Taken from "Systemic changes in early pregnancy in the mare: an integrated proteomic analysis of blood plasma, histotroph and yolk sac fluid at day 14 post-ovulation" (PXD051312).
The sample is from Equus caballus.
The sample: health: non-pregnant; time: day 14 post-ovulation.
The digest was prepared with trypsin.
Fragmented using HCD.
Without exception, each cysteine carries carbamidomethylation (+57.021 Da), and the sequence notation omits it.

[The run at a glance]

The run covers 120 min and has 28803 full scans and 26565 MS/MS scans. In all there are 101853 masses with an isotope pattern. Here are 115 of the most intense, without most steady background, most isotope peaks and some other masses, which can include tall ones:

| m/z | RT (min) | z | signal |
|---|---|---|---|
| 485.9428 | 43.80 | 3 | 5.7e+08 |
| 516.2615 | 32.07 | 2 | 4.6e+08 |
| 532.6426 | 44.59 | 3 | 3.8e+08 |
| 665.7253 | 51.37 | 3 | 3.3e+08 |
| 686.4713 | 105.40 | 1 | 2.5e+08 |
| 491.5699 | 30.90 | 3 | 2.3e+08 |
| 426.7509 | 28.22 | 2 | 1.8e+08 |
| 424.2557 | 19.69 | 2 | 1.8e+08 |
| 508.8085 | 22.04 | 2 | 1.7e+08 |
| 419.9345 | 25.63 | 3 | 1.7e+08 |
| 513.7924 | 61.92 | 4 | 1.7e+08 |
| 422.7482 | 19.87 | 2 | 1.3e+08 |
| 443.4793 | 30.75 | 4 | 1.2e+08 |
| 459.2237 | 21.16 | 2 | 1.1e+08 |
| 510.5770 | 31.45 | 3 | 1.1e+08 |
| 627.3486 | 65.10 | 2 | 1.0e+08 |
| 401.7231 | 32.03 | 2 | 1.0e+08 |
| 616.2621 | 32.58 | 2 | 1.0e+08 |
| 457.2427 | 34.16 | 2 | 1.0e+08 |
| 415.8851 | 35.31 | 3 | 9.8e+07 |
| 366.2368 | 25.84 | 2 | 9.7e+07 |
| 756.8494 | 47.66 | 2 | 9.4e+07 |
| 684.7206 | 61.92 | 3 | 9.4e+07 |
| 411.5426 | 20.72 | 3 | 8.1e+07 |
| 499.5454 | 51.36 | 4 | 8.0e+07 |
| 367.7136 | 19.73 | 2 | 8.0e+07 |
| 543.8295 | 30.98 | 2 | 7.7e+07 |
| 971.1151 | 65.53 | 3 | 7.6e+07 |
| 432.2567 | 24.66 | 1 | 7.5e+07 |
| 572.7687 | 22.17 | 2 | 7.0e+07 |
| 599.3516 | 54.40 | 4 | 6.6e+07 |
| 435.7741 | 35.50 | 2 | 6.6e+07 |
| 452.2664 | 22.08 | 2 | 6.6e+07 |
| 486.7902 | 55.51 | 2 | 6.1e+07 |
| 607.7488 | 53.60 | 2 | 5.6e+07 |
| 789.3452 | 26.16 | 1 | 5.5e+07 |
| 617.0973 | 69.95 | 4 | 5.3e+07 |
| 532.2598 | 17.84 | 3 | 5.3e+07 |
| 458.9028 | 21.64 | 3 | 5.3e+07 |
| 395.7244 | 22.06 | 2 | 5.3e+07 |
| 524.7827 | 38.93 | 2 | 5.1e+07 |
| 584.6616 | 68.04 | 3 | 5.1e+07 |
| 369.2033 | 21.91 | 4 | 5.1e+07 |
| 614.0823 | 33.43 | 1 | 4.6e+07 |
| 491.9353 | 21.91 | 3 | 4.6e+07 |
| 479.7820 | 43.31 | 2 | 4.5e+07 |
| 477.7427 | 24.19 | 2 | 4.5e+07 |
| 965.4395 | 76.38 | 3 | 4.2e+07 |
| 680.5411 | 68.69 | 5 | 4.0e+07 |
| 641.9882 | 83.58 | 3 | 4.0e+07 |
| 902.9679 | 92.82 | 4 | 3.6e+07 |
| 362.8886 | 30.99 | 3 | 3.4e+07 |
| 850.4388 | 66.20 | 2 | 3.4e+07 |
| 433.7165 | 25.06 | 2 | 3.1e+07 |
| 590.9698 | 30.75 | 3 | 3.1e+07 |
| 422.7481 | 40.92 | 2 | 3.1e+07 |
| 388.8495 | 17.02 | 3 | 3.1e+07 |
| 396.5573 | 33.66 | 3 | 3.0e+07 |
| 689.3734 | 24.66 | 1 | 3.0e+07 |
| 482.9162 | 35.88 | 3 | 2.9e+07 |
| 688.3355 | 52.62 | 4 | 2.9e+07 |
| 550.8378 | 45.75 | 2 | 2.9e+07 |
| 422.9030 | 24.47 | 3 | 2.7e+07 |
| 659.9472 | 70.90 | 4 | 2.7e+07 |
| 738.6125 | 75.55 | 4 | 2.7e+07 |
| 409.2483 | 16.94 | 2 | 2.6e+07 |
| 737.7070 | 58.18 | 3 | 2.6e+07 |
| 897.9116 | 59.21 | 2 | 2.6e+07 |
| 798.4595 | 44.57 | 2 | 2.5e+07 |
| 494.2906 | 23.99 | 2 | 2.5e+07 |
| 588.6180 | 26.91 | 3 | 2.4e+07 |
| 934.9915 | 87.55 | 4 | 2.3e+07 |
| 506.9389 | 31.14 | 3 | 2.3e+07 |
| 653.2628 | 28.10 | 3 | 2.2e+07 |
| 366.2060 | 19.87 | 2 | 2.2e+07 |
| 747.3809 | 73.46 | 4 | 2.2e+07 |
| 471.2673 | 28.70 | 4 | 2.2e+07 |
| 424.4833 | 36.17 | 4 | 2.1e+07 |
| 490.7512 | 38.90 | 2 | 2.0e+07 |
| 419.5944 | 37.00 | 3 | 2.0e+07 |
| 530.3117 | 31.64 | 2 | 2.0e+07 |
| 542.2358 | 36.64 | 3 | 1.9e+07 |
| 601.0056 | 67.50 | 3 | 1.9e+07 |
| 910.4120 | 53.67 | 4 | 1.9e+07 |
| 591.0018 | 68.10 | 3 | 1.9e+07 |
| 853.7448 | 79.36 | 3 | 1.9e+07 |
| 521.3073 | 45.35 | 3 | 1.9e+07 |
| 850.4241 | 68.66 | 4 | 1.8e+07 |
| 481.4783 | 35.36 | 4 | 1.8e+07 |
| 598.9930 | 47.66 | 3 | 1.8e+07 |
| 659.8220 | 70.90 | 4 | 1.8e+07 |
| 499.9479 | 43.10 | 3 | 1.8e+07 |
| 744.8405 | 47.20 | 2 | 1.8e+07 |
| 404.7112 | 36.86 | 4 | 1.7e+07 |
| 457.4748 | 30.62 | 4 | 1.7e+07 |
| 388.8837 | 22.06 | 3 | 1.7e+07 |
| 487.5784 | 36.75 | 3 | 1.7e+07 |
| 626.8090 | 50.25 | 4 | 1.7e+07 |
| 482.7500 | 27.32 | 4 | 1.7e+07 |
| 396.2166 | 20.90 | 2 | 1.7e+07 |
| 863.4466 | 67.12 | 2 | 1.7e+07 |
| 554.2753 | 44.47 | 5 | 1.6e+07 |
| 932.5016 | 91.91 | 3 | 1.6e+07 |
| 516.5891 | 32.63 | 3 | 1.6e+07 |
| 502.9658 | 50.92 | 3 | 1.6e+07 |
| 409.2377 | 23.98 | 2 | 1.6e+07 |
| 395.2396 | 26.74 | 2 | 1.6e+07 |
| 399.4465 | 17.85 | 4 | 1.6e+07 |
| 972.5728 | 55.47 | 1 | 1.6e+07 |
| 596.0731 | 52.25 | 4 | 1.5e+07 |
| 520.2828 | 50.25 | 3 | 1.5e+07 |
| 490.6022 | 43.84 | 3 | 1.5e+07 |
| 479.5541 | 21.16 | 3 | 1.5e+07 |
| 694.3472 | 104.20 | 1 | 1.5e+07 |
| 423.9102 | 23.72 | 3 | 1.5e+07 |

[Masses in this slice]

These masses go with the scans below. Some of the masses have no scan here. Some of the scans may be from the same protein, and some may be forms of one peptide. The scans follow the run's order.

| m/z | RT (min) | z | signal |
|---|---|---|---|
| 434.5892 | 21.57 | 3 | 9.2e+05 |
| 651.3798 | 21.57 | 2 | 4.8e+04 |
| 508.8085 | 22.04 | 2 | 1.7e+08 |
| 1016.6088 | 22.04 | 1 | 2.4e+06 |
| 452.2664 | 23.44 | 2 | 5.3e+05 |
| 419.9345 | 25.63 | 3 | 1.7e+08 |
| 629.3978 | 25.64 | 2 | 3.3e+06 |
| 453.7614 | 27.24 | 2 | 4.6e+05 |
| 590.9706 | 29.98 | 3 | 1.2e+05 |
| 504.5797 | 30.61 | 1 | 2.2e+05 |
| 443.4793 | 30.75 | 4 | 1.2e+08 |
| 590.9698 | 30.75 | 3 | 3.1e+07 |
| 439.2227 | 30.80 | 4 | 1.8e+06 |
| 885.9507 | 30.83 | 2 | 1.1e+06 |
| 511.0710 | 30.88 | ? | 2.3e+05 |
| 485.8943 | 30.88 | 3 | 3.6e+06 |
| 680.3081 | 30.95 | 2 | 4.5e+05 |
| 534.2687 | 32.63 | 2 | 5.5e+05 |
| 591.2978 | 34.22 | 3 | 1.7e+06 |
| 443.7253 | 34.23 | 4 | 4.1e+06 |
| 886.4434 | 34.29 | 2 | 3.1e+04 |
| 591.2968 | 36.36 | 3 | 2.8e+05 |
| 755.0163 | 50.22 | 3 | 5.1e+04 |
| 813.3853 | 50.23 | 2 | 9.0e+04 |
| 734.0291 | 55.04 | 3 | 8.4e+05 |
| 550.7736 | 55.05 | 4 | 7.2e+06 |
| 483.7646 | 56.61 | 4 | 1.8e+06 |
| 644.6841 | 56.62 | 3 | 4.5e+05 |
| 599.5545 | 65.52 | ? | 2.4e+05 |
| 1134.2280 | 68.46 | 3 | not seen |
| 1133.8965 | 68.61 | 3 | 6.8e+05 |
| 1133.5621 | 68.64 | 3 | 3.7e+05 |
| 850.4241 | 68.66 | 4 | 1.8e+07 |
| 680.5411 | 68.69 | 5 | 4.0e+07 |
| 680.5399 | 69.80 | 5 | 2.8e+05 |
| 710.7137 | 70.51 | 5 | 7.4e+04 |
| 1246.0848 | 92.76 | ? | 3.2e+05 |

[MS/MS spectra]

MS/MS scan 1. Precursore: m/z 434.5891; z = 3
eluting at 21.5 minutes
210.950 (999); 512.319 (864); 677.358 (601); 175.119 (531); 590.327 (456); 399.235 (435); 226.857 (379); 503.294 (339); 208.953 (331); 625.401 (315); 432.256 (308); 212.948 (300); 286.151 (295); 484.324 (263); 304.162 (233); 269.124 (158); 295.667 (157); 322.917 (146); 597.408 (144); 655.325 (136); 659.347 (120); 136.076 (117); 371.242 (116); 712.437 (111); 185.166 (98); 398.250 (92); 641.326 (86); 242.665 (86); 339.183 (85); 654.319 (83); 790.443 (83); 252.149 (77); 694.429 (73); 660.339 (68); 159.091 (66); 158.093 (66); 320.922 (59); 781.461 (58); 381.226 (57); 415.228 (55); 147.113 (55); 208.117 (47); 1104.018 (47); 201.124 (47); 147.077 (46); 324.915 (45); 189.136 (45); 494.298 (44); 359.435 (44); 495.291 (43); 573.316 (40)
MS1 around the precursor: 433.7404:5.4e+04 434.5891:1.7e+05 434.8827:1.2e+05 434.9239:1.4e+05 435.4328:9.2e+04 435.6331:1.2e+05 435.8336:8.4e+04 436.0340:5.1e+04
Likeliest peptide: ERILLSSAKER, probability 99%
Fragment ions: 158.093: y1-17 | 175.119: y1 | 201.124: int(LS) | 208.117: y3-17^2 | 252.149: y4^2 | 269.124: b2-17 | 286.151: b2 | 295.667: y5^2 | 304.162: y2 | 339.183: y6^2 | 371.242: a3 | 381.226: b3-18 | 399.235: b3 | 415.228: y3-17 | 432.256: y3 | 484.324: a4 | 495.291: b4-17 | 503.294: y4 | 512.319: b4 | 590.327: y5 | 597.408: a5 | 625.401: b5 | 659.347: y6-18 | 677.358: y6 | 694.429: b6-18 | 712.437: b6 | 781.461: b7-18 | 790.443: y7

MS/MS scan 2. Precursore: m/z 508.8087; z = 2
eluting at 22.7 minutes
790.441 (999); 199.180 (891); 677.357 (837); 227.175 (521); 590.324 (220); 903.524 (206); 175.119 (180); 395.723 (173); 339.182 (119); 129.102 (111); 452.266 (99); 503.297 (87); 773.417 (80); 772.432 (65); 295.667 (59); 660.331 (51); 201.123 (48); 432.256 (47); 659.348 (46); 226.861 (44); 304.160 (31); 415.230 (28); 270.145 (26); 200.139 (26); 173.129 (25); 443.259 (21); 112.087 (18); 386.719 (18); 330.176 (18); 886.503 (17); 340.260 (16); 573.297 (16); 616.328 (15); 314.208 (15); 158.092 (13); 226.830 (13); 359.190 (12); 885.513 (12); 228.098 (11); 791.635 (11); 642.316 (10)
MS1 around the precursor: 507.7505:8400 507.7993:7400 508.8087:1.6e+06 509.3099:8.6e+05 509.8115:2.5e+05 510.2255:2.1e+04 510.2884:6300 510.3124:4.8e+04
Compared with scan 1, the neutral mass is about 285.14 Da lighter. The peaks in common include scan 1's y2, y3, y4, y5, y5^2, y6, y6^2 and y7. Moved by the same mass: that scan's b4 to 227.175 (b2 here), b5 to 340.260 (b3 here).
Likeliest peptide: ILLSSAKER, probability 99%
Fragment ions: 112.087: imm. R-17 | 158.092: y1-17 | 173.129: int(LS-28) | 175.119: y1 | 199.180: a2 | 200.139: int(AK) | 201.123: int(LS) | 227.175: b2 | 295.667: y5^2 | 304.160: y2 | 314.208: int(LLS) | 330.176: y6-18^2 | 339.182: y6^2 | 340.260: b3 | 359.190: int(LSSA) | 386.719: y7-18^2 | 395.723: y7^2 | 415.230: y3-17 | 432.256: y3 | 443.259: y8-18^2 | 452.266: y8^2 | 503.297: y4 | 573.297: y5-17 | 590.324: y5 | 659.348: y6-18 | 660.331: y6-17 | 677.357: y6 | 772.432: y7-18 | 773.417: y7-17 | 790.441: y7 | 885.513: y8-18 | 886.503: y8-17 | 903.524: y8

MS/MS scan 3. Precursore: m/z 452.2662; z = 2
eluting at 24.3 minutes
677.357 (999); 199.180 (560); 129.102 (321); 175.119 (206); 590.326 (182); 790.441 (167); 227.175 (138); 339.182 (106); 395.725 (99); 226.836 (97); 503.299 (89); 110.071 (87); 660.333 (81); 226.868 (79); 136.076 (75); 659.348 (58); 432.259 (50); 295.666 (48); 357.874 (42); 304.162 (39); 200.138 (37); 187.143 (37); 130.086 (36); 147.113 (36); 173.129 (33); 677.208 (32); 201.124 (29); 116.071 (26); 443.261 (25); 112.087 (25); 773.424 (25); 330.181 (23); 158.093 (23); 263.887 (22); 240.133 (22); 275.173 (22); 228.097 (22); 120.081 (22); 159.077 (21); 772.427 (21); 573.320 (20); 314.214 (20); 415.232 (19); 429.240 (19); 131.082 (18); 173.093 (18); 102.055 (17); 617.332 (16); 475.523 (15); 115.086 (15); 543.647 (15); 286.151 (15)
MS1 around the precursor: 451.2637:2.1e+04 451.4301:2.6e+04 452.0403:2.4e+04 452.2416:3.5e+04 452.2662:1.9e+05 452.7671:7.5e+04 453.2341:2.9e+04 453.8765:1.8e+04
Against scan 2, the neutral mass is about 113.08 Da lighter. The peaks in common include that scan's y2, y3, y5, y5^2, y6, y6^2, y7 and y7^2.
Likeliest peptide: LLSSAKER, probability 99%
Fragment ions: 102.055: imm. E | 112.087: imm. R-17 | 131.082: int(SA-28) | 158.093: y1-17 | 159.077: int(SA) | 173.129: int(LS-28) | 175.119: y1 | 199.180: a2 | 200.138: int(AK) | 201.124: int(LS) | 227.175: b2 | 286.151: y2-18 | 295.666: y5^2 | 304.162: y2 | 330.181: y6-18^2 | 339.182: y6^2 | 395.725: y7^2 | 415.232: y3-17 | 432.259: y3 | 443.261: precursor-18^2 | 590.326: y5 | 659.348: y6-18 | 660.333: y6-17 | 677.357: y6 | 772.427: y7-18 | 790.441: y7

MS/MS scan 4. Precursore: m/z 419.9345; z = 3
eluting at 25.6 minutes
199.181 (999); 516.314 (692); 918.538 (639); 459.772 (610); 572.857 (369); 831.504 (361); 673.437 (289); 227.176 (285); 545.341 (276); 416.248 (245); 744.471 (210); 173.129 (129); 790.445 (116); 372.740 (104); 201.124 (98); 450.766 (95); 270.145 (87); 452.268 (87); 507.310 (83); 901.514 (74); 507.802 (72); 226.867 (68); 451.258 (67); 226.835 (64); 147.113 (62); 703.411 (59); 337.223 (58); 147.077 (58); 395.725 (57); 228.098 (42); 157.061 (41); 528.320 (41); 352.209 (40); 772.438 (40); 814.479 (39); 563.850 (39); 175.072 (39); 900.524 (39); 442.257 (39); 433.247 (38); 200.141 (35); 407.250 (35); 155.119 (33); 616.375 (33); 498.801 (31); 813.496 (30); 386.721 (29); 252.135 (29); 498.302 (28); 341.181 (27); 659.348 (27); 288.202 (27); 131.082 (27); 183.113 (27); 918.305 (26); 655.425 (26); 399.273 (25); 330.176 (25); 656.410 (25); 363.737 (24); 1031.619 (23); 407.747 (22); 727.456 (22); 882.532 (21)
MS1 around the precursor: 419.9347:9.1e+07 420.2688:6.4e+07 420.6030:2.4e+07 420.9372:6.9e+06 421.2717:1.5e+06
Compared with scan 2, this peptide measures about 241.18 Da heavier. Recurring here: that scan's b2. Moved by the same mass: scan 2's y2 to 545.341 (y4 here), y3 to 673.437 (y5 here), y4 to 744.471 (y6 here), y5 to 831.504 (y7 here), y6 to 918.538 (y8 here).
Likeliest peptide: ILLSSAKERLK, probability 99%
Fragment ions: 147.077: int(SS-28) | 147.113: y1 | 157.061: int(SS-18) | 173.129: int(LS-28) | 175.072: int(SS) | 183.113: int(LS-18) | 199.181: a2 | 200.141: y3-17^2 | 201.124: int(LS) | 227.176: b2 | 337.223: y5^2 | 363.737: y6-18^2 | 372.740: y6^2 | 399.273: y3-17 | 407.250: y7-18^2 | 407.747: y7-17^2 | 450.766: y8-18^2 | 451.258: y8-17^2 | 459.772: y8^2 | 507.310: y9-18^2 | 507.802: y9-17^2 | 516.314: y9^2 | 545.341: y4 | 563.850: y10-18^2 | 572.857: y10^2 | 655.425: y5-18 | 656.410: y5-17 | 673.437: y5 | 744.471: y6 | 813.496: y7-18 | 814.479: y7-17 | 831.504: y7 | 900.524: y8-18 | 901.514: y8-17 | 918.538: y8 | 1031.619: y9

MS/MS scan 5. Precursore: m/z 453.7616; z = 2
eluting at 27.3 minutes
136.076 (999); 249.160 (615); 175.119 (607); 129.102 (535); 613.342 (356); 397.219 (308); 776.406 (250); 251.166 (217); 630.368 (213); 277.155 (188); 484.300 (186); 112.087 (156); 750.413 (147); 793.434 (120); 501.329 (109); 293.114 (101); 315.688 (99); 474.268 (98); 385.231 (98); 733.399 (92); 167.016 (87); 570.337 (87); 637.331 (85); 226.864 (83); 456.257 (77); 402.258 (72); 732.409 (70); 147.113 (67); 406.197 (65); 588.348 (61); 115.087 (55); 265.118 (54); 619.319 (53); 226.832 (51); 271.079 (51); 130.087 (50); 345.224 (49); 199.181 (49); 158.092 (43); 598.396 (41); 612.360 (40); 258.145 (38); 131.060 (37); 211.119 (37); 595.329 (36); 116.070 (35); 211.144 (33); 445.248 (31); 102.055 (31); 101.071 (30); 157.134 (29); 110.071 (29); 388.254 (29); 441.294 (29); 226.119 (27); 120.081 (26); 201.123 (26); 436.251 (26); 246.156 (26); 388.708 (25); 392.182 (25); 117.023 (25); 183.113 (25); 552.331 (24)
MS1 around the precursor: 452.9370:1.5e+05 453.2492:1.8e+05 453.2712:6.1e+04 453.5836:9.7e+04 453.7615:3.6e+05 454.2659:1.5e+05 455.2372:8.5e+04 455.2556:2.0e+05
Likeliest peptide: LYEVARR, probability 98%
Fragment ions: 102.055: imm. E | 112.087: imm. R-17 | 136.076: imm. Y | 158.092: y1-17 | 175.119: y1 | 249.160: a2 | 251.166: y4^2 | 265.118: int(YE-28) | 277.155: b2 | 293.114: int(YE) | 315.688: y5^2 | 385.231: y3-17 | 388.708: y6-17^2 | 392.182: int(YEV) | 397.219: y6^2 | 402.258: y3 | 406.197: b3 | 445.248: precursor-17^2 | 456.257: int(EVAR) | 484.300: y4-17 | 501.329: y4 | 612.360: y5-18 | 613.342: y5-17 | 630.368: y5 | 732.409: b6 | 776.406: y6-17 | 793.434: y6

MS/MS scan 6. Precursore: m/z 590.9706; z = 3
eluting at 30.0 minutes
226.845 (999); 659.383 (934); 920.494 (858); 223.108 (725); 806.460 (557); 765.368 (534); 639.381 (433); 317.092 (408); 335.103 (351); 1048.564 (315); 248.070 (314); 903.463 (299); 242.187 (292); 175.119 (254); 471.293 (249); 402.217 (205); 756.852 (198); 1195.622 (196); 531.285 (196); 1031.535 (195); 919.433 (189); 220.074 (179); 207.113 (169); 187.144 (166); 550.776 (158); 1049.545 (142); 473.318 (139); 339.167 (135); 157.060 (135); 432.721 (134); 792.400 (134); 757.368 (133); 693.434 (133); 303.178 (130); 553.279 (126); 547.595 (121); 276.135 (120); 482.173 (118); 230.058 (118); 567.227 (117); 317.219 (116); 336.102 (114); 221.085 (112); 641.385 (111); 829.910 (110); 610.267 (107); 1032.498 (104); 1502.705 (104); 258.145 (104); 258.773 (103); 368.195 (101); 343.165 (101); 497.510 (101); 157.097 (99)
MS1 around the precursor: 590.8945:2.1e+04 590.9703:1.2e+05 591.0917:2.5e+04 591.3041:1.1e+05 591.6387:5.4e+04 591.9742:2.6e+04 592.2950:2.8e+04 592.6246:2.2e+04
Likeliest peptide: LKCSSFQNFGERAVK, probability 99%
Fragment ions: 242.187: b2 | 317.092: int(CSS-18) | 317.219: y3 | 335.103: int(CSS) | 402.217: b3 | 473.318: y4 | 482.173: int(CSSF) | 553.279: y14^3 | 659.383: y6 | 756.852: y13-17^2 | 765.368: y13^2 | 806.460: y7 | 903.463: y8-17 | 920.494: y8 | 1031.535: y9-17 | 1048.564: y9 | 1195.622: y10

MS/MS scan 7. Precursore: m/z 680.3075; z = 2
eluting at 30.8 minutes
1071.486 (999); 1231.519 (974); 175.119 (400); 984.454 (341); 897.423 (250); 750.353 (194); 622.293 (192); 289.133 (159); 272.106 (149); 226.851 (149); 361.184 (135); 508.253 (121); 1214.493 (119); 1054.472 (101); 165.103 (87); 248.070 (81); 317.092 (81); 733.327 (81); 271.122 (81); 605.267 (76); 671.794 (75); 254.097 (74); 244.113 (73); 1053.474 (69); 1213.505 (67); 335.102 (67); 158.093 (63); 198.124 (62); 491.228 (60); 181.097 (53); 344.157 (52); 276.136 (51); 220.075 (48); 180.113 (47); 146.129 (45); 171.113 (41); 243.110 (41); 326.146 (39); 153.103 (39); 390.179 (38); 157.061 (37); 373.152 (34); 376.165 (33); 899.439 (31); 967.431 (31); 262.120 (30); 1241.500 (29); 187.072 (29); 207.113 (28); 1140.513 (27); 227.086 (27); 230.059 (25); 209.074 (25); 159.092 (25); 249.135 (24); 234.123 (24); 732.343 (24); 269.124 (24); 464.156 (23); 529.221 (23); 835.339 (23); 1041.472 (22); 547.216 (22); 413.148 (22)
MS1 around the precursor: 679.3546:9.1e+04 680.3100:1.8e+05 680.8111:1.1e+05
Likeliest peptide: KCSSFQNFGER, probability 99%
Fragment ions: 158.093: y1-17 | 175.119: y1 | 187.072: int(GE) | 220.075: int(CS-28) | 230.059: int(CS-18) | 234.123: int(NF-28) | 243.110: int(QN) | 248.070: int(CS) | 262.120: int(NF) | 271.122: b2-18 | 272.106: b2-17 | 276.136: int(FQ) | 289.133: b2 | 317.092: int(CSS-18) | 335.102: int(CSS) | 344.157: y3-17 | 361.184: y3 | 376.165: b3 | 390.179: int(FQN) | 491.228: y4-17 | 508.253: y4 | 605.267: y5-17 | 622.293: y5 | 671.794: precursor-17^2 | 732.343: y6-18 | 733.327: y6-17 | 750.353: y6 | 835.339: b7-17 | 897.423: y7 | 967.431: y8-17 | 984.454: y8 | 1053.474: y9-18 | 1071.486: y9 | 1213.505: y10-18 | 1214.493: y10-17 | 1231.519: y10

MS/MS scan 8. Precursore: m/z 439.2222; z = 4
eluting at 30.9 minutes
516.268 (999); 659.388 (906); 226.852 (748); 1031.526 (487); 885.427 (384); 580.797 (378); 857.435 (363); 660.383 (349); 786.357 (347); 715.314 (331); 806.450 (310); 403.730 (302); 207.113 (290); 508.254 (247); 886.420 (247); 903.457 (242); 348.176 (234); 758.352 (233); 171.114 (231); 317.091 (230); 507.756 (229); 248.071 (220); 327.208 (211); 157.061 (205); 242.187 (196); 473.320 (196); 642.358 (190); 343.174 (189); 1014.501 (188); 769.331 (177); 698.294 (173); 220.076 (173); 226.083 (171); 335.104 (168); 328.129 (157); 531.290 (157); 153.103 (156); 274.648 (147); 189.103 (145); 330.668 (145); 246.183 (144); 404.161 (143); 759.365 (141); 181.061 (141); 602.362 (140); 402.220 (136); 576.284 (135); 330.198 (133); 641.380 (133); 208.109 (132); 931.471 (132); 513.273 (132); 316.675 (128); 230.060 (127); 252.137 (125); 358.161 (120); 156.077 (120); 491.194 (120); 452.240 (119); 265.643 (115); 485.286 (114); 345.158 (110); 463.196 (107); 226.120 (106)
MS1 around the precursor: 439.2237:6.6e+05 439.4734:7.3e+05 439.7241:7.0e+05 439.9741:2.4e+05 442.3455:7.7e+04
Compared with scan 6, the neutral mass is about 17.03 Da lighter. The peaks in common include scan 6's b2, b3, y4, y6 and y7. Shifted by that mass: that scan's y8 to 903.457, y9 to 1031.526.
Likeliest peptide: LKCSSFQN(-nh3)FGERAVK, probability 75%
Fragment ions: 242.187: b2 | 246.183: y2 | 317.091: int(CSS-18) | 330.198: y6^2 | 335.104: int(CSS) | 343.174: int(GER) | 402.220: b3 | 403.730: y7^2 | 452.240: y8^2 | 463.196: int(KCSS) | 473.320: y4 | 507.756: y9-17^2 | 508.254: y9-17^2 isotope | 516.268: y9^2 | 576.284: b5 | 580.797: y10-18^2 | 602.362: y5 | 641.380: y6-18 | 642.358: y6-17 | 659.388: y6 | 806.450: y7 | 903.457: y8 | 1014.501: y9-17 | 1031.526: y9

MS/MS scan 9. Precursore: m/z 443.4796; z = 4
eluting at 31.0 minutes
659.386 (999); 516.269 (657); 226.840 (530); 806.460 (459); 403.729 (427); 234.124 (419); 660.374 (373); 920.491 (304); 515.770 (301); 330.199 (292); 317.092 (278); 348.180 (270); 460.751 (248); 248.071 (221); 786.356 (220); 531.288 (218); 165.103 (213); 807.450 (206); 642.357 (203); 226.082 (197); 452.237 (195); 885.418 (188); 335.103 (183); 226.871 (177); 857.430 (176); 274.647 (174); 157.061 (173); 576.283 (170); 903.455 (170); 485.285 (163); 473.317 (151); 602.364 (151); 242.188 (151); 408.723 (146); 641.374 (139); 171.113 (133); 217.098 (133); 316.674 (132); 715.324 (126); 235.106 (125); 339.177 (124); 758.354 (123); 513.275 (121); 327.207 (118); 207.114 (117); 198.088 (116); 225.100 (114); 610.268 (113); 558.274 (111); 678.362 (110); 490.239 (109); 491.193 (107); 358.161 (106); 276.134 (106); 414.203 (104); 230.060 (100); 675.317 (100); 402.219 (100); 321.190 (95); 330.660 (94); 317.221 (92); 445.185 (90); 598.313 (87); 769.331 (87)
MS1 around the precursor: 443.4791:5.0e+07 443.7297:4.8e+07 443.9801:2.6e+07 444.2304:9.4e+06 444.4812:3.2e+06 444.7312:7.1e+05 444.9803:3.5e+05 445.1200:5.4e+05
The same neutral mass as scan 6, in a different charge state. Recurring here: that scan's b2, b3, y3, y4, y6, y7 and y8.
Likeliest peptide: LKCSSFQNFGERAVK, probability 99%
Fragment ions: 171.113: int(AV) | 230.060: int(CS-18) | 242.188: b2 | 248.071: int(CS) | 276.134: int(FQ) | 317.092: int(CSS-18) | 317.221: y3 | 321.190: y6-18^2 | 330.199: y6^2 | 335.103: int(CSS) | 402.219: b3 | 403.729: y7^2 | 452.237: y8-17^2 | 460.751: y8^2 | 473.317: y4 | 490.239: int(FGER) | 515.770: y9-18^2 | 516.269: y9-17^2 | 558.274: b5-18 | 576.283: b5 | 598.313: y10^2 | 602.364: y5 | 641.374: y6-18 | 642.357: y6-17 | 659.386: y6 | 806.460: y7 | 903.455: y8-17 | 920.491: y8

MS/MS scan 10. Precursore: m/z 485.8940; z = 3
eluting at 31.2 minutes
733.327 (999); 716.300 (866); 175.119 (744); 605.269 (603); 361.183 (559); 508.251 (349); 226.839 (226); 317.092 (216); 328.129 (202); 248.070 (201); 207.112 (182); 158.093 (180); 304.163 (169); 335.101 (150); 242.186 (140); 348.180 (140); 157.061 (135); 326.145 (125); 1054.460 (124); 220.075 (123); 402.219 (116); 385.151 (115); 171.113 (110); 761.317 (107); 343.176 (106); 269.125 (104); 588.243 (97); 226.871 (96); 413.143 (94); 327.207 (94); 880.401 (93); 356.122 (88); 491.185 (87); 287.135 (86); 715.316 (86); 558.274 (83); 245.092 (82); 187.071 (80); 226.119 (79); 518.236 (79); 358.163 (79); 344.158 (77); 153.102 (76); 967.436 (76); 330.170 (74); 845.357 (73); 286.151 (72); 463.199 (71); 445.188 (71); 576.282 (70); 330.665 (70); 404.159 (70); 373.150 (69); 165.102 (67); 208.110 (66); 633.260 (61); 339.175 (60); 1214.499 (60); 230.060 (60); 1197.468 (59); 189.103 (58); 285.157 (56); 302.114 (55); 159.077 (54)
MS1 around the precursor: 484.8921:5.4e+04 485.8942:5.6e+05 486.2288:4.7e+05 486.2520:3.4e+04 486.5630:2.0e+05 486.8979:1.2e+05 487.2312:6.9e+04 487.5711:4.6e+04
Against scan 7, the neutral mass is about 96.06 Da heavier. Recurring here: that scan's y1, y3 and y4.
Likeliest peptide: LKCSSFQN(-nh3)FGER, probability 75%
Fragment ions: 158.093: y1-17 | 159.077: int(GE-28) | 175.119: y1 | 187.071: int(GE) | 220.075: int(CS-28) | 230.060: int(CS-18) | 242.186: b2 | 245.092: int(N(-nh3)F) | 248.070: int(CS) | 286.151: y2-18 | 287.135: y2-17 | 302.114: int(N(-nh3)FG) | 304.163: y2 | 317.092: int(CSS-18) | 335.101: int(CSS) | 343.176: y3-18 | 344.158: y3-17 | 358.163: y6-18^2 | 361.183: y3 | 373.150: int(FQN(-nh3)) | 402.219: b3 | 463.199: int(KCSS) | 508.251: y4 | 558.274: b5-18 | 576.282: b5 | 588.243: y5-17 | 605.269: y5 | 715.316: y6-18 | 716.300: y6-17 | 733.327: y6 | 880.401: y7 | 967.436: y8 | 1054.460: y9 | 1197.468: y10-17 | 1214.499: y10

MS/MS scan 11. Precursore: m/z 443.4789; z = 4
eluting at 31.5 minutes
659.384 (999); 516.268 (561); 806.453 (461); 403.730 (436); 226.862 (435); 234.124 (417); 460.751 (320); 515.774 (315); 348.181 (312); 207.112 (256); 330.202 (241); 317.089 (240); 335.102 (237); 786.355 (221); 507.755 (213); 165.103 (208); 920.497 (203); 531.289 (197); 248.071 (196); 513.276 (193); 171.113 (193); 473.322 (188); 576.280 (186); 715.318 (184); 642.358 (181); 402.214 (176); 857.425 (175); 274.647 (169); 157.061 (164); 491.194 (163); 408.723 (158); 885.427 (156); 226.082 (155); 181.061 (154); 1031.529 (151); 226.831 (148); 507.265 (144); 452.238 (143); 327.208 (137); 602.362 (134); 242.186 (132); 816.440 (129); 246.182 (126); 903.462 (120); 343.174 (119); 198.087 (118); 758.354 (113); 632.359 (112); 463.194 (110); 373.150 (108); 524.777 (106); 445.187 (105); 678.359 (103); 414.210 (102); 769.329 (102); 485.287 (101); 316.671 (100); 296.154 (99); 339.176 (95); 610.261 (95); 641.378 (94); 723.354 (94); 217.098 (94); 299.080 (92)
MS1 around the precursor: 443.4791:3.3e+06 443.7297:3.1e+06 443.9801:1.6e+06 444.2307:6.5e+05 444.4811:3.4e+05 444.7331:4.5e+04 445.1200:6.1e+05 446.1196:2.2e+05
The same precursor as scan 9. The peaks in common include that scan's b5, y4, y5, y6, y7, y7^2, y8 and y8^2.
Likeliest peptide: LKCSSFQNFGERAVK, probability 99%
Fragment ions: 171.113: int(AV) | 242.186: b2 | 246.182: y2 | 248.071: int(CS) | 317.089: int(CSS-18) | 335.102: int(CSS) | 343.174: y12^4 | 402.214: b3 | 403.730: y7^2 | 414.210: int(GERA) | 452.238: y8-17^2 | 460.751: y8^2 | 463.194: int(KCSS) | 473.322: y4 | 515.774: y9-18^2 | 516.268: y9-17^2 | 524.777: y9^2 | 576.280: b5 | 602.362: y5 | 641.378: y6-18 | 642.358: y6-17 | 659.384: y6 | 723.354: b6 | 806.453: y7 | 903.462: y8-17 | 920.497: y8 | 1031.529: y9-17

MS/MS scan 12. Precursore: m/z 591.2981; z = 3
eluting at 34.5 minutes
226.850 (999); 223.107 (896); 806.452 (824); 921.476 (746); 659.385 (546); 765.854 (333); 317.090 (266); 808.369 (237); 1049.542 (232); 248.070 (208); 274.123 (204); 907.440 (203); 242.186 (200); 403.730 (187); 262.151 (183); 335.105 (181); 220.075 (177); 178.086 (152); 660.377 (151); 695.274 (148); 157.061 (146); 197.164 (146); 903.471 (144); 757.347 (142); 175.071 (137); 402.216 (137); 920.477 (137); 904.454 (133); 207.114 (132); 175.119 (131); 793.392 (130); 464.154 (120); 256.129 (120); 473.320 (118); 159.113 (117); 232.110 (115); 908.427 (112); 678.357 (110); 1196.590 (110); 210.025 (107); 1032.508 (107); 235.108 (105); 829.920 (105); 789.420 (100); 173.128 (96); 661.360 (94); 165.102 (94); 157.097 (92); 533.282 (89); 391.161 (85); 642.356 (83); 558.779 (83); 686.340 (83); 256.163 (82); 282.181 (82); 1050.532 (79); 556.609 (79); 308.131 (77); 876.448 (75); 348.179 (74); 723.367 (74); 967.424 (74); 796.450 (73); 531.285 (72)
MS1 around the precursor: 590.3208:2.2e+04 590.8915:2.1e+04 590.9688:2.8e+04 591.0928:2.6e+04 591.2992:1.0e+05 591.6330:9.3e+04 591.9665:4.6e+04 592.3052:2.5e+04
Compared with scan 6, the neutral mass is about 0.98 Da heavier. Recurring here: scan 6's b2, b3, y4, y6 and y7. Moved by the same mass, divided by the ion's charge: scan 6's y8 to 921.476, y9 to 1049.542, y10 to 1196.590, y13^2 to 765.854.
Likeliest peptide: LKCSSFQN(deam)FGERAVK, probability 99%
Fragment ions: 159.113: y3^2 | 242.186: b2 | 317.090: int(CSS-18) | 335.105: int(CSS) | 391.161: int(FQN(deam)) | 402.216: b3 | 403.730: y7^2 | 473.320: y4 | 642.356: y6-17 | 659.385: y6 | 757.347: y13-17^2 | 765.854: y13^2 | 789.420: y7-17 | 806.452: y7 | 903.471: y8-18 | 904.454: y8-17 | 921.476: y8 | 1032.508: y9-17 | 1049.542: y9 | 1196.590: y10

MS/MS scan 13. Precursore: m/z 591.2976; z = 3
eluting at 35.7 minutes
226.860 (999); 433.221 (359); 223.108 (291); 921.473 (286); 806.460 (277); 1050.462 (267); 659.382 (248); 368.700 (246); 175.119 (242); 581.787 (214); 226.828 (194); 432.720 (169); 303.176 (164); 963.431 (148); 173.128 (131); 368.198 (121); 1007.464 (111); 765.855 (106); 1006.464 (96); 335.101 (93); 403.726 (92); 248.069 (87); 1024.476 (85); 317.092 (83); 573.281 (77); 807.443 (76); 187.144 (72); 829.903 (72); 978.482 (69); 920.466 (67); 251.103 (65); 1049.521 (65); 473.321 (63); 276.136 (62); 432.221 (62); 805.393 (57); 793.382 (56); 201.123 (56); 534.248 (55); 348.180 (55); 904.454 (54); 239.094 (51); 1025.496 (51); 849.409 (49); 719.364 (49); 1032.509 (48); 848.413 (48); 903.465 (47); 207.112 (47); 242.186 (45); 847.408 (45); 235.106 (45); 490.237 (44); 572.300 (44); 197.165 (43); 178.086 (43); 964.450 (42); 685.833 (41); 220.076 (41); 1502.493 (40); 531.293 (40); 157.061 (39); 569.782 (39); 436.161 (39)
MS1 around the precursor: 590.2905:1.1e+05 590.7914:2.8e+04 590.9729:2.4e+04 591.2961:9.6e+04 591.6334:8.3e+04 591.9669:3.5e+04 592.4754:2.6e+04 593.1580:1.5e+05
Same precursor as scan 12. Recurring here: that scan's b2, y4, y6, y7, y7^2, y8, y9 and y13^2.
Likeliest peptide: LKCSSFQN(deam)FGERAVK, probability 98%
Fragment ions: 242.186: b2 | 317.092: int(CSS-18) | 335.101: int(CSS) | 403.726: y7^2 | 473.321: y4 | 490.237: int(FGER) | 659.382: y6 | 685.833: y12^2 | 765.855: y13^2 | 806.460: y7 | 829.903: y14^2 | 903.465: y8-18 | 904.454: y8-17 | 921.473: y8 | 1032.509: y9-17 | 1049.521: y9

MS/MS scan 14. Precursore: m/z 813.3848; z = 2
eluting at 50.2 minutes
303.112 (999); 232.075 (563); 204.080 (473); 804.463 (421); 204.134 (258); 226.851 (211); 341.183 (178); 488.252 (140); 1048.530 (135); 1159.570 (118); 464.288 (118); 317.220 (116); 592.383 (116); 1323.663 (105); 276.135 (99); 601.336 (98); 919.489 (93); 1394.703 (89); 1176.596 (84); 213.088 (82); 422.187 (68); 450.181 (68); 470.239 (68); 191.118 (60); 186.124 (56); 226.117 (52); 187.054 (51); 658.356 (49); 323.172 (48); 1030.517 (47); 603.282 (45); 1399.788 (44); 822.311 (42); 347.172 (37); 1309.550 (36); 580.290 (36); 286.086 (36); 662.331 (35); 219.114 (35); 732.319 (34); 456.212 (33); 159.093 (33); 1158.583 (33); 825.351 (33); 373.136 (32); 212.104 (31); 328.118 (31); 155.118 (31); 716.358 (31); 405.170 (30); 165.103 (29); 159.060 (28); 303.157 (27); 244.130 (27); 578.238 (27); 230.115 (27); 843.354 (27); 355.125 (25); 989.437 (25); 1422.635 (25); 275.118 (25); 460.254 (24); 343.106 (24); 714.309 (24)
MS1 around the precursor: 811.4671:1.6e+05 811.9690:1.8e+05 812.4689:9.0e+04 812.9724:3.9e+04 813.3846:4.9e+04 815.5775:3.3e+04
Likeliest peptide: CAAFQEDPDKFLGK, probability 99%
Fragment ions: 186.124: y2-18 | 191.118: int(AF-28) | 204.080: a2 | 204.134: y2 | 213.088: int(DP) | 219.114: int(AF) | 232.075: b2 | 244.130: int(DK) | 275.118: a3 | 276.135: int(FQ) | 303.112: b3 | 317.220: y3 | 341.183: int(PDK) | 347.172: int(AFQ) | 355.125: int(QED-18) | 373.136: int(QED) | 422.187: a4 | 450.181: b4 | 456.212: int(DPDK) | 460.254: y8^2 | 464.288: y4 | 488.252: int(PDKF) | 578.238: b5 | 580.290: y10-17^2 | 592.383: y5 | 601.336: int(PDKFL) | 658.356: int(PDKFLG) | 662.331: y11^2 | 804.463: y7 | 822.311: b7 | 919.489: y8 | 1030.517: y9-18 | 1048.530: y9 | 1158.583: y10-18 | 1159.570: y10-17 | 1176.596: y10 | 1309.550: b11 | 1323.663: y11 | 1394.703: y12 | 1422.635: b12

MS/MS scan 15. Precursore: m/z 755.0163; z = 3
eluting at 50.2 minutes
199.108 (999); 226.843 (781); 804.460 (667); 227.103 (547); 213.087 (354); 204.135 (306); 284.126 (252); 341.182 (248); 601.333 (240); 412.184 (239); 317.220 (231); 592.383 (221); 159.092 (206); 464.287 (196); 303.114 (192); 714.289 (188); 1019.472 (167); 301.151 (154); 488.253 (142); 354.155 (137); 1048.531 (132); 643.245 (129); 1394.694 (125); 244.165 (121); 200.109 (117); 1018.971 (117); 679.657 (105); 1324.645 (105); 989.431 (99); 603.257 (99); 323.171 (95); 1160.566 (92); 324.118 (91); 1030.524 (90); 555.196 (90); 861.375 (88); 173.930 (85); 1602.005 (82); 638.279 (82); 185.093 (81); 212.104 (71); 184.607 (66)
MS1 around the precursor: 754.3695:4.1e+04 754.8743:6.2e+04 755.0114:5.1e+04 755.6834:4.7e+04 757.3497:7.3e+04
Compared with scan 14, the neutral mass is about 637.27 Da heavier. Recurring here: that scan's y2, y3, y4, y5, y7, y9 and y12.
Likeliest peptide: PEPDAQCAAFQEDPDKFLGK, probability 90%
Fragment ions: 185.093: int(PD-28) | 199.108: a2 | 204.135: y2 | 213.087: int(PD) | 227.103: b2 | 284.126: int(PDA) | 303.114: int(CAA) | 317.220: y3 | 341.182: int(PDK) | 412.184: int(PDAQ) | 464.287: y4 | 488.253: int(PDKF) | 592.383: y5 | 601.333: int(PDKFL) | 638.279: b6 | 804.460: y7 | 1018.971: y18^2 | 1019.472: y18^2 isotope | 1030.524: y9-18 | 1048.531: y9 | 1394.694: y12

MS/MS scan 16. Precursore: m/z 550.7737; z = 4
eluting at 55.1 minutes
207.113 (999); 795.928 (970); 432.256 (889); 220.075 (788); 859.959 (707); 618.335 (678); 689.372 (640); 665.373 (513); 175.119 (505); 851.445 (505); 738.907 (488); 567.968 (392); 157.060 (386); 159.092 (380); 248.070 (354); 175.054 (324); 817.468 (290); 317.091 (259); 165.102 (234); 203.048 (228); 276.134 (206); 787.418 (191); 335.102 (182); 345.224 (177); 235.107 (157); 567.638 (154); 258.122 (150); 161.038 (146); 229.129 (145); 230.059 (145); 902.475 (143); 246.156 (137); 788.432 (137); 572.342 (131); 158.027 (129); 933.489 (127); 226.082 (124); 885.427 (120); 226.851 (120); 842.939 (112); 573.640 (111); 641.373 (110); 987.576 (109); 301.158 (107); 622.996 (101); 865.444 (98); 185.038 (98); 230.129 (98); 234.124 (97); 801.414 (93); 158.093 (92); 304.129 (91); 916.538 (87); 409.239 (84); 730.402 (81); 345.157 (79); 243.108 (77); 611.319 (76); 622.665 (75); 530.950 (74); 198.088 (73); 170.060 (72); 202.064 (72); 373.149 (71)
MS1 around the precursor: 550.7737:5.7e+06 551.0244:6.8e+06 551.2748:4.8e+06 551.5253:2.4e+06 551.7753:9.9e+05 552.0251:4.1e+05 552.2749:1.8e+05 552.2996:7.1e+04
Likeliest peptide: CSSFQNFGERAVKAWSVAR, probability 99%
Fragment ions: 158.093: y1-17 | 159.092: imm. W | 175.119: y1 | 207.113: int(SF-28) | 220.075: a2 | 229.129: y2-17 | 230.059: b2-18 | 230.129: int(AW-28) | 235.107: int(SF) | 243.108: int(QN) | 246.156: y2 | 248.070: b2 | 258.122: int(AW) | 276.134: int(FQ) | 301.158: y5-17^2 | 317.091: b3-18 | 335.102: b3 | 345.157: int(AWS) | 345.224: y3 | 409.239: y7^2 | 432.256: y4 | 530.950: y14^3 | 572.342: y10^2 | 573.640: y15^3 | 618.335: y5 | 622.665: y16^3 | 622.996: y16^3 isotope | 665.373: y12^2 | 689.372: y6 | 738.907: y13^2 | 787.418: y14-17^2 | 795.928: y14^2 | 817.468: y7 | 851.445: y15-17^2 | 859.959: y15^2 | 916.538: y8 | 933.489: y16^2 | 987.576: y9

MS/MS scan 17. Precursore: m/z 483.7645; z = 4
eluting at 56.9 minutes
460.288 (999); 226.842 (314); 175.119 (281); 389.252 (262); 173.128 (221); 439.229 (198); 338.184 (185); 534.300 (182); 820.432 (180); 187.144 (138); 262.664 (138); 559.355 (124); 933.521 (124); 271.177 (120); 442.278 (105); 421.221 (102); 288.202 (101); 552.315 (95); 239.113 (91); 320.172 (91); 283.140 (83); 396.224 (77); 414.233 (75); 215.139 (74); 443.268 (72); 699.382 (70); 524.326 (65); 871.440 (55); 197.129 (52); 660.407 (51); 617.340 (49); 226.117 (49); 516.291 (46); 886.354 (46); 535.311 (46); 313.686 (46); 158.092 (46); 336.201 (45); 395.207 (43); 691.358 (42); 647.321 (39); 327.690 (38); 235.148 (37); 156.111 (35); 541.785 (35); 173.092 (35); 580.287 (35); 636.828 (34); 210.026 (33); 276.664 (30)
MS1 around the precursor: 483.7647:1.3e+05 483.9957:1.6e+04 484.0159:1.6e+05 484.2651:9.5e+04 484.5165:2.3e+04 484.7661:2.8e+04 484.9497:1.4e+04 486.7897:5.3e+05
Likeliest peptide: SLHTLFGDKLCTVATLR, probability 99%
Fragment ions: 158.092: y1-17 | 173.092: int(AT) | 173.128: a2 | 175.119: y1 | 187.144: int(TL-28) | 197.129: int(TL-18) | 215.139: int(TL) | 239.113: int(HT) | 271.177: y2-17 | 276.664: b5^2 | 288.202: y2 | 320.172: b3-18 | 338.184: b3 | 389.252: y3 | 414.233: int(GDKL) | 421.221: b4-18 | 439.229: b4 | 442.278: y4-18 | 443.268: y4-17 | 460.288: y4 | 534.300: b5-18 | 552.315: b5 | 559.355: y5 | 617.340: y11^2 | 636.828: b11^2 | 660.407: y6 | 699.382: b6 | 820.432: y7 | 871.440: b8 | 933.521: y8

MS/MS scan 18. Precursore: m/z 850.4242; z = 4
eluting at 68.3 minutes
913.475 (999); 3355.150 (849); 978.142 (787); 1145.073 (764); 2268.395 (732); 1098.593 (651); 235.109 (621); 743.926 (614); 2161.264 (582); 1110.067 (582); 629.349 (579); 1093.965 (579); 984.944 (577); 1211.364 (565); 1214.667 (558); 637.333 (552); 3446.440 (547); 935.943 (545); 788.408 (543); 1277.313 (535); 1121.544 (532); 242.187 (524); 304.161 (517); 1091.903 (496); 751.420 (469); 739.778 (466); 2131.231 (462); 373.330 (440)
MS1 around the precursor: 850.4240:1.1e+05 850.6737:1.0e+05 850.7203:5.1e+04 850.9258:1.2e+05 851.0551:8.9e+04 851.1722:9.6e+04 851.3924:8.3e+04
Likeliest peptide: LKPEPDAQCAAFQEDPDKFLGKYLYEVAR, probability 60%
Fragment ions: 242.187: b2 | 637.333: y5 | 743.926: y12^2 | 913.475: y7 | 1098.593: y9 | 1145.073: y19^2

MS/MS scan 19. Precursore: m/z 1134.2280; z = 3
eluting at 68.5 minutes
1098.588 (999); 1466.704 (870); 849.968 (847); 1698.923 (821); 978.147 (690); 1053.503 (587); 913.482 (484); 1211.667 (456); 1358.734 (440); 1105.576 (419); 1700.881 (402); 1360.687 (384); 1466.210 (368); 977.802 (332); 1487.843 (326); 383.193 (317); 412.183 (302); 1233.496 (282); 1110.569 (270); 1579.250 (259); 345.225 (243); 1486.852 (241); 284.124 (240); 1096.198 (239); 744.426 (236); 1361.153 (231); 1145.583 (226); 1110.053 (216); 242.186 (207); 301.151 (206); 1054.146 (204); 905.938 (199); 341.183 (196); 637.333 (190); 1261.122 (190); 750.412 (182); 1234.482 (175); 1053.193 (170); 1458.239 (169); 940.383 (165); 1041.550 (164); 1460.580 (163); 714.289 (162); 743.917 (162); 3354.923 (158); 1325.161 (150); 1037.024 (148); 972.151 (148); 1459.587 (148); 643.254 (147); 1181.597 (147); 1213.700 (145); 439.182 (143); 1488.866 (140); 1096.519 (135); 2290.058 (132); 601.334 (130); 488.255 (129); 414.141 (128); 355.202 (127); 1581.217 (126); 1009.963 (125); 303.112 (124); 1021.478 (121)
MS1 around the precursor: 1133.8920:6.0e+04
Likeliest peptide: LKPEPDAQCAAFQ(deam)EDPDKFLGKYLYEVAR via the M+1 peak, probability 75% / LKPEPDAQCAAFQEDPDKFLGKYLYEVAR via the M+2 peak, probability 10%
Fragment ions, taking the likeliest candidate: 242.186: b2 | 284.124: int(PDA) | 303.112: int(CAA) | 341.183: int(PDK) | 345.225: y3 | 355.202: int(KPE) | 412.183: int(PDAQ) | 439.182: int(PEPD) | 488.255: int(PDKF) | 601.334: int(PDKFL) | 637.333: y5 | 643.254: int(PDAQCA) | 743.917: y12^2 | 750.412: y6 | 849.968: y14^2 | 913.482: y7 | 1021.478: b18^2 | 1053.503: y27^3 | 1096.198: y28^3 | 1098.588: y9 | 1110.053: y18^2 | 1145.583: y19^2 | 1211.667: y10 | 1261.122: y21^2 | 1325.161: y22^2 | 1358.734: y11 | 1466.704: y25^2 | 1486.852: y12 | 1487.843: y12 isotope | 1698.923: y14

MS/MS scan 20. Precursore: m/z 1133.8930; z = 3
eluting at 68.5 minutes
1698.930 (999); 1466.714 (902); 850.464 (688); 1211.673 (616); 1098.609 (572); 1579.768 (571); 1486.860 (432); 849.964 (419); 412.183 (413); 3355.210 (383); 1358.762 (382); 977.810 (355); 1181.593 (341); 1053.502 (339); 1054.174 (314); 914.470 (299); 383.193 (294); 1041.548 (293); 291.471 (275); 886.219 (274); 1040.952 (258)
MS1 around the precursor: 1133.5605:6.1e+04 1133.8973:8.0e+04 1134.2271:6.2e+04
Likeliest peptide: LKPEPDAQCAAFQ(deam)EDPDKFLGKYLYEVAR, probability 45% / LKPEPDAQ(deam)CAAFQEDPDKFLGKYLYEVAR, probability 40% / LKPEPDAQCAAFQEDPDKFLGKYLYEVAR via the M+1 peak, probability 5%
Fragment ions, taking the likeliest candidate: 849.964: y14^2 | 850.464: y14^2 isotope | 1098.609: y9 | 1181.593: b11 | 1211.673: y10 | 1358.762: y11 | 1466.714: y25^2 | 1486.860: y12 | 1579.768: y27^2 | 1698.930: y14

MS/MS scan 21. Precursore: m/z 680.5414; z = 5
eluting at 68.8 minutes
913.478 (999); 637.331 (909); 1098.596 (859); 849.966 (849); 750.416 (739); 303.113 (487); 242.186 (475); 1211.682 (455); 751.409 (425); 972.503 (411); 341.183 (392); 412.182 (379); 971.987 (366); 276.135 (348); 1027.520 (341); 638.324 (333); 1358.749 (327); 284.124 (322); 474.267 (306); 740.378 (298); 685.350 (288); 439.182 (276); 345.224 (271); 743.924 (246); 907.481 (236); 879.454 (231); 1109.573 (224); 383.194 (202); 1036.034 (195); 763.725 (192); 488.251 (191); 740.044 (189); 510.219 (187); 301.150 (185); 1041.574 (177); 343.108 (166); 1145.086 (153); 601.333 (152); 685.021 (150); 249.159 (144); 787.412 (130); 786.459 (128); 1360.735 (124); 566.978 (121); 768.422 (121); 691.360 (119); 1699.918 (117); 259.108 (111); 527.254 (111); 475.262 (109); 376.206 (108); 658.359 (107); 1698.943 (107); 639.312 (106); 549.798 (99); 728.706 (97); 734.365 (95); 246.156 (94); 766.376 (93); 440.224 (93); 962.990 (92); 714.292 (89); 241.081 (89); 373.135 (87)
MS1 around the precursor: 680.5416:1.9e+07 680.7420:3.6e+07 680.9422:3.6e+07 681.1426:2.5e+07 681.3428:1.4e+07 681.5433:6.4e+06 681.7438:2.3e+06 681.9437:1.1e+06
Likeliest peptide: LKPEPDAQCAAFQEDPDKFLGKYLYEVAR, probability 99%
Fragment ions: 242.186: b2 | 246.156: y2 | 276.135: int(FQ) | 284.124: int(PDA) | 303.113: int(CAA) | 341.183: int(PDK) | 345.224: y3 | 373.135: int(QED) | 376.206: b7^2 | 412.182: int(PDAQ) | 439.182: int(PEPD) | 474.267: y4 | 488.251: int(PDKF) | 510.219: int(PEPDA) | 549.798: y9^2 | 566.978: y14^3 | 601.333: int(PDKFL) | 637.331: y5 | 658.359: int(PDKFLG) | 734.365: b7-17 | 740.044: y18^3 | 740.378: y18^3 isotope | 743.924: y12^2 | 750.416: y6 | 751.409: b7 | 763.725: y19^3 | 787.412: y20^3 | 849.966: y14^2 | 879.454: b8 | 907.481: y15^2 | 913.478: y7 | 962.990: y16-18^2 | 971.987: y16^2 | 1027.520: y17-17^2 | 1036.034: y17^2 | 1041.574: y8 | 1098.596: y9 | 1109.573: y18^2 | 1145.086: y19^2 | 1211.682: y10 | 1358.749: y11 | 1698.943: y14

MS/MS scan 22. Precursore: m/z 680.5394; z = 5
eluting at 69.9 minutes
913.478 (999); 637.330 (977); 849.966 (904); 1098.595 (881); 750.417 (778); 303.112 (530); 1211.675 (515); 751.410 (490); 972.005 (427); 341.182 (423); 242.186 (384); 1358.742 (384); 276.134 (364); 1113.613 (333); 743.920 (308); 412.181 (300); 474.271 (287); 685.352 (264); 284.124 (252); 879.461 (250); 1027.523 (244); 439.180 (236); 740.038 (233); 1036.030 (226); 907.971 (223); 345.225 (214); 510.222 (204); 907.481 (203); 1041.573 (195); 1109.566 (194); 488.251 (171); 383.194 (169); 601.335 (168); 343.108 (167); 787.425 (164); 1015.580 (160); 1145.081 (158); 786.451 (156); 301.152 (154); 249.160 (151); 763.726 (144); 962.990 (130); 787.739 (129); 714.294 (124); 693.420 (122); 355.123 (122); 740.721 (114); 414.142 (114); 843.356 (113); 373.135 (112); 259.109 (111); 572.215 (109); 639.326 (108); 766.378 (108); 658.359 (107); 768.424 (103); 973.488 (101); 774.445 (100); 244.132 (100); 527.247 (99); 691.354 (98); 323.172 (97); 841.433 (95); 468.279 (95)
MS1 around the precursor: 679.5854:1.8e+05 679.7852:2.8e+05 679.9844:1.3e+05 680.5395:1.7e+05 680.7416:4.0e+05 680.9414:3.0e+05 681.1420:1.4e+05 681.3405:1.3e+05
Same precursor as scan 21. Recurring here: that scan's y14^2, y15^2, y16^2, y17^2, y18^2, y18^3, y19^2 and y19^3.
Likeliest peptide: LKPEPDAQCAAFQEDPDKFLGKYLYEVAR, probability 99%
Fragment ions: 242.186: b2 | 244.132: int(DK) | 276.134: int(FQ) | 284.124: int(PDA) | 303.112: int(CAA) | 341.182: int(PDK) | 345.225: y3 | 355.123: int(QED-18) | 373.135: int(QED) | 412.181: int(PDAQ) | 439.180: int(PEPD) | 468.279: b4 | 474.271: y4 | 488.251: int(PDKF) | 510.222: int(PEPDA) | 572.215: int(PDAQC) | 601.335: int(PDKFL) | 637.330: y5 | 658.359: int(PDKFLG) | 740.038: y18^3 | 743.920: y12^2 | 750.417: y6 | 751.410: b7 | 763.726: y19^3 | 849.966: y14^2 | 879.461: b8 | 907.481: y15^2 | 913.478: y7 | 962.990: y16-18^2 | 972.005: y16^2 | 1027.523: y17-17^2 | 1036.030: y17^2 | 1041.573: y8 | 1098.595: y9 | 1109.566: y18^2 | 1145.081: y19^2 | 1211.675: y10 | 1358.742: y11

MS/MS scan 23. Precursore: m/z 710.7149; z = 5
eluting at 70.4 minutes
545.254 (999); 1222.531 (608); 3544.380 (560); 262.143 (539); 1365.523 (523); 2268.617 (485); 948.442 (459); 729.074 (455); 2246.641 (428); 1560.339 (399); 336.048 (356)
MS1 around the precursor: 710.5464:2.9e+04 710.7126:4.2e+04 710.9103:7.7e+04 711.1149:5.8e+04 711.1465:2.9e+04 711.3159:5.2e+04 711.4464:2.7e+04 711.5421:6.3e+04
Likeliest peptide: HPYFYGPELLFHAEEYKADFTECCPADDK, probability 60%
Fragment ions: 262.143: y2 | 545.254: b4

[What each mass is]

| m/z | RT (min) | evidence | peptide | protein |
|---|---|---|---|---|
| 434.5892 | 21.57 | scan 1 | ERILLSSAKER | ALB |
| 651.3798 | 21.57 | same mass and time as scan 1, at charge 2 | ERILLSSAKER | ALB |
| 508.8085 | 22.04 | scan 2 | ILLSSAKER | ALB |
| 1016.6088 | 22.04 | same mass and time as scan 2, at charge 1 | ILLSSAKER | ALB |
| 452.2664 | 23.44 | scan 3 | LLSSAKER | ALB |
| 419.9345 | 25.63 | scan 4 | ILLSSAKERLK | ALB |
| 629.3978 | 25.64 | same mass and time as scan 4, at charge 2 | ILLSSAKERLK | ALB |
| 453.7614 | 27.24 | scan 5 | LYEVARR | ALB |
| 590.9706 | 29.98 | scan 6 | LKCSSFQNFGERAVK | ALB |
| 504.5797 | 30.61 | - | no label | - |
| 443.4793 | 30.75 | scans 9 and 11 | LKCSSFQNFGERAVK | ALB |
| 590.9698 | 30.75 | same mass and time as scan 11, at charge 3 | LKCSSFQNFGERAVK | ALB |
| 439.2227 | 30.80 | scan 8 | LKCSSFQN(-nh3)FGERAVK (uncertain) | ALB, if the peptide is right |
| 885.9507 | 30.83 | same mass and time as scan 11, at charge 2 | LKCSSFQNFGERAVK | ALB |
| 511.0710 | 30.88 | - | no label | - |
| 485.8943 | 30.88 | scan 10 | LKCSSFQN(-nh3)FGER (uncertain) | ALB, if the peptide is right |
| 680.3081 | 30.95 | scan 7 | KCSSFQNFGER | ALB |
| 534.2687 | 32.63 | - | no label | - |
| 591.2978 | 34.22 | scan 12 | LKCSSFQN(deam)FGERAVK | ALB |
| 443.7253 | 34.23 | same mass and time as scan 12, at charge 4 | LKCSSFQN(deam)FGERAVK | ALB |
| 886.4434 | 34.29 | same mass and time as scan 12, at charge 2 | LKCSSFQN(deam)FGERAVK | ALB |
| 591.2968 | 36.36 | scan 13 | LKCSSFQN(deam)FGERAVK | ALB |
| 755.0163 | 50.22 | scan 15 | PEPDAQCAAFQEDPDKFLGK | ALB |
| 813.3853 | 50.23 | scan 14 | CAAFQEDPDKFLGK | ALB |
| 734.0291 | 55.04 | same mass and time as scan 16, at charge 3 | CSSFQNFGERAVKAWSVAR | ALB |
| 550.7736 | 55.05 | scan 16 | CSSFQNFGERAVKAWSVAR | ALB |
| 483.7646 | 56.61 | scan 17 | SLHTLFGDKLCTVATLR | ALB |
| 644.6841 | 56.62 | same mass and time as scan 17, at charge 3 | SLHTLFGDKLCTVATLR | ALB |
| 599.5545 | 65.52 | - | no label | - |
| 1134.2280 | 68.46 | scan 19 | LKPEPDAQCAAFQ(deam)EDPDKFLGKYLYEVAR via the M+1 peak (uncertain) | ALB |
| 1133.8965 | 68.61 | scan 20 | LKPEPDAQCAAFQ(deam)EDPDKFLGKYLYEVAR (uncertain) | ALB |
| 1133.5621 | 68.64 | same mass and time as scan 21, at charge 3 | LKPEPDAQCAAFQEDPDKFLGKYLYEVAR | ALB |
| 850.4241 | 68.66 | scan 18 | LKPEPDAQCAAFQEDPDKFLGKYLYEVAR (uncertain) | ALB, if the peptide is right |
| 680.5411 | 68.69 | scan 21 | LKPEPDAQCAAFQEDPDKFLGKYLYEVAR | ALB |
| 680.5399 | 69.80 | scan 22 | LKPEPDAQCAAFQEDPDKFLGKYLYEVAR | ALB |
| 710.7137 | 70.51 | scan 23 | HPYFYGPELLFHAEEYKADFTECCPADDK (uncertain) | ALB, if the peptide is right |
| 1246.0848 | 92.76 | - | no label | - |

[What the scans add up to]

- Scans 1, 2, 3, 4, 5, 6, 7, 9, 11, 12, 13, 14, 15, 16, 17, 19, 20, 21 and 22: 12 peptides of Albumin (ALB, P35747). These scans cover residues 89-105, 139-168 and 210-241 of its 607 residues. Scans 8, 10, 18 and 23 may belong here too.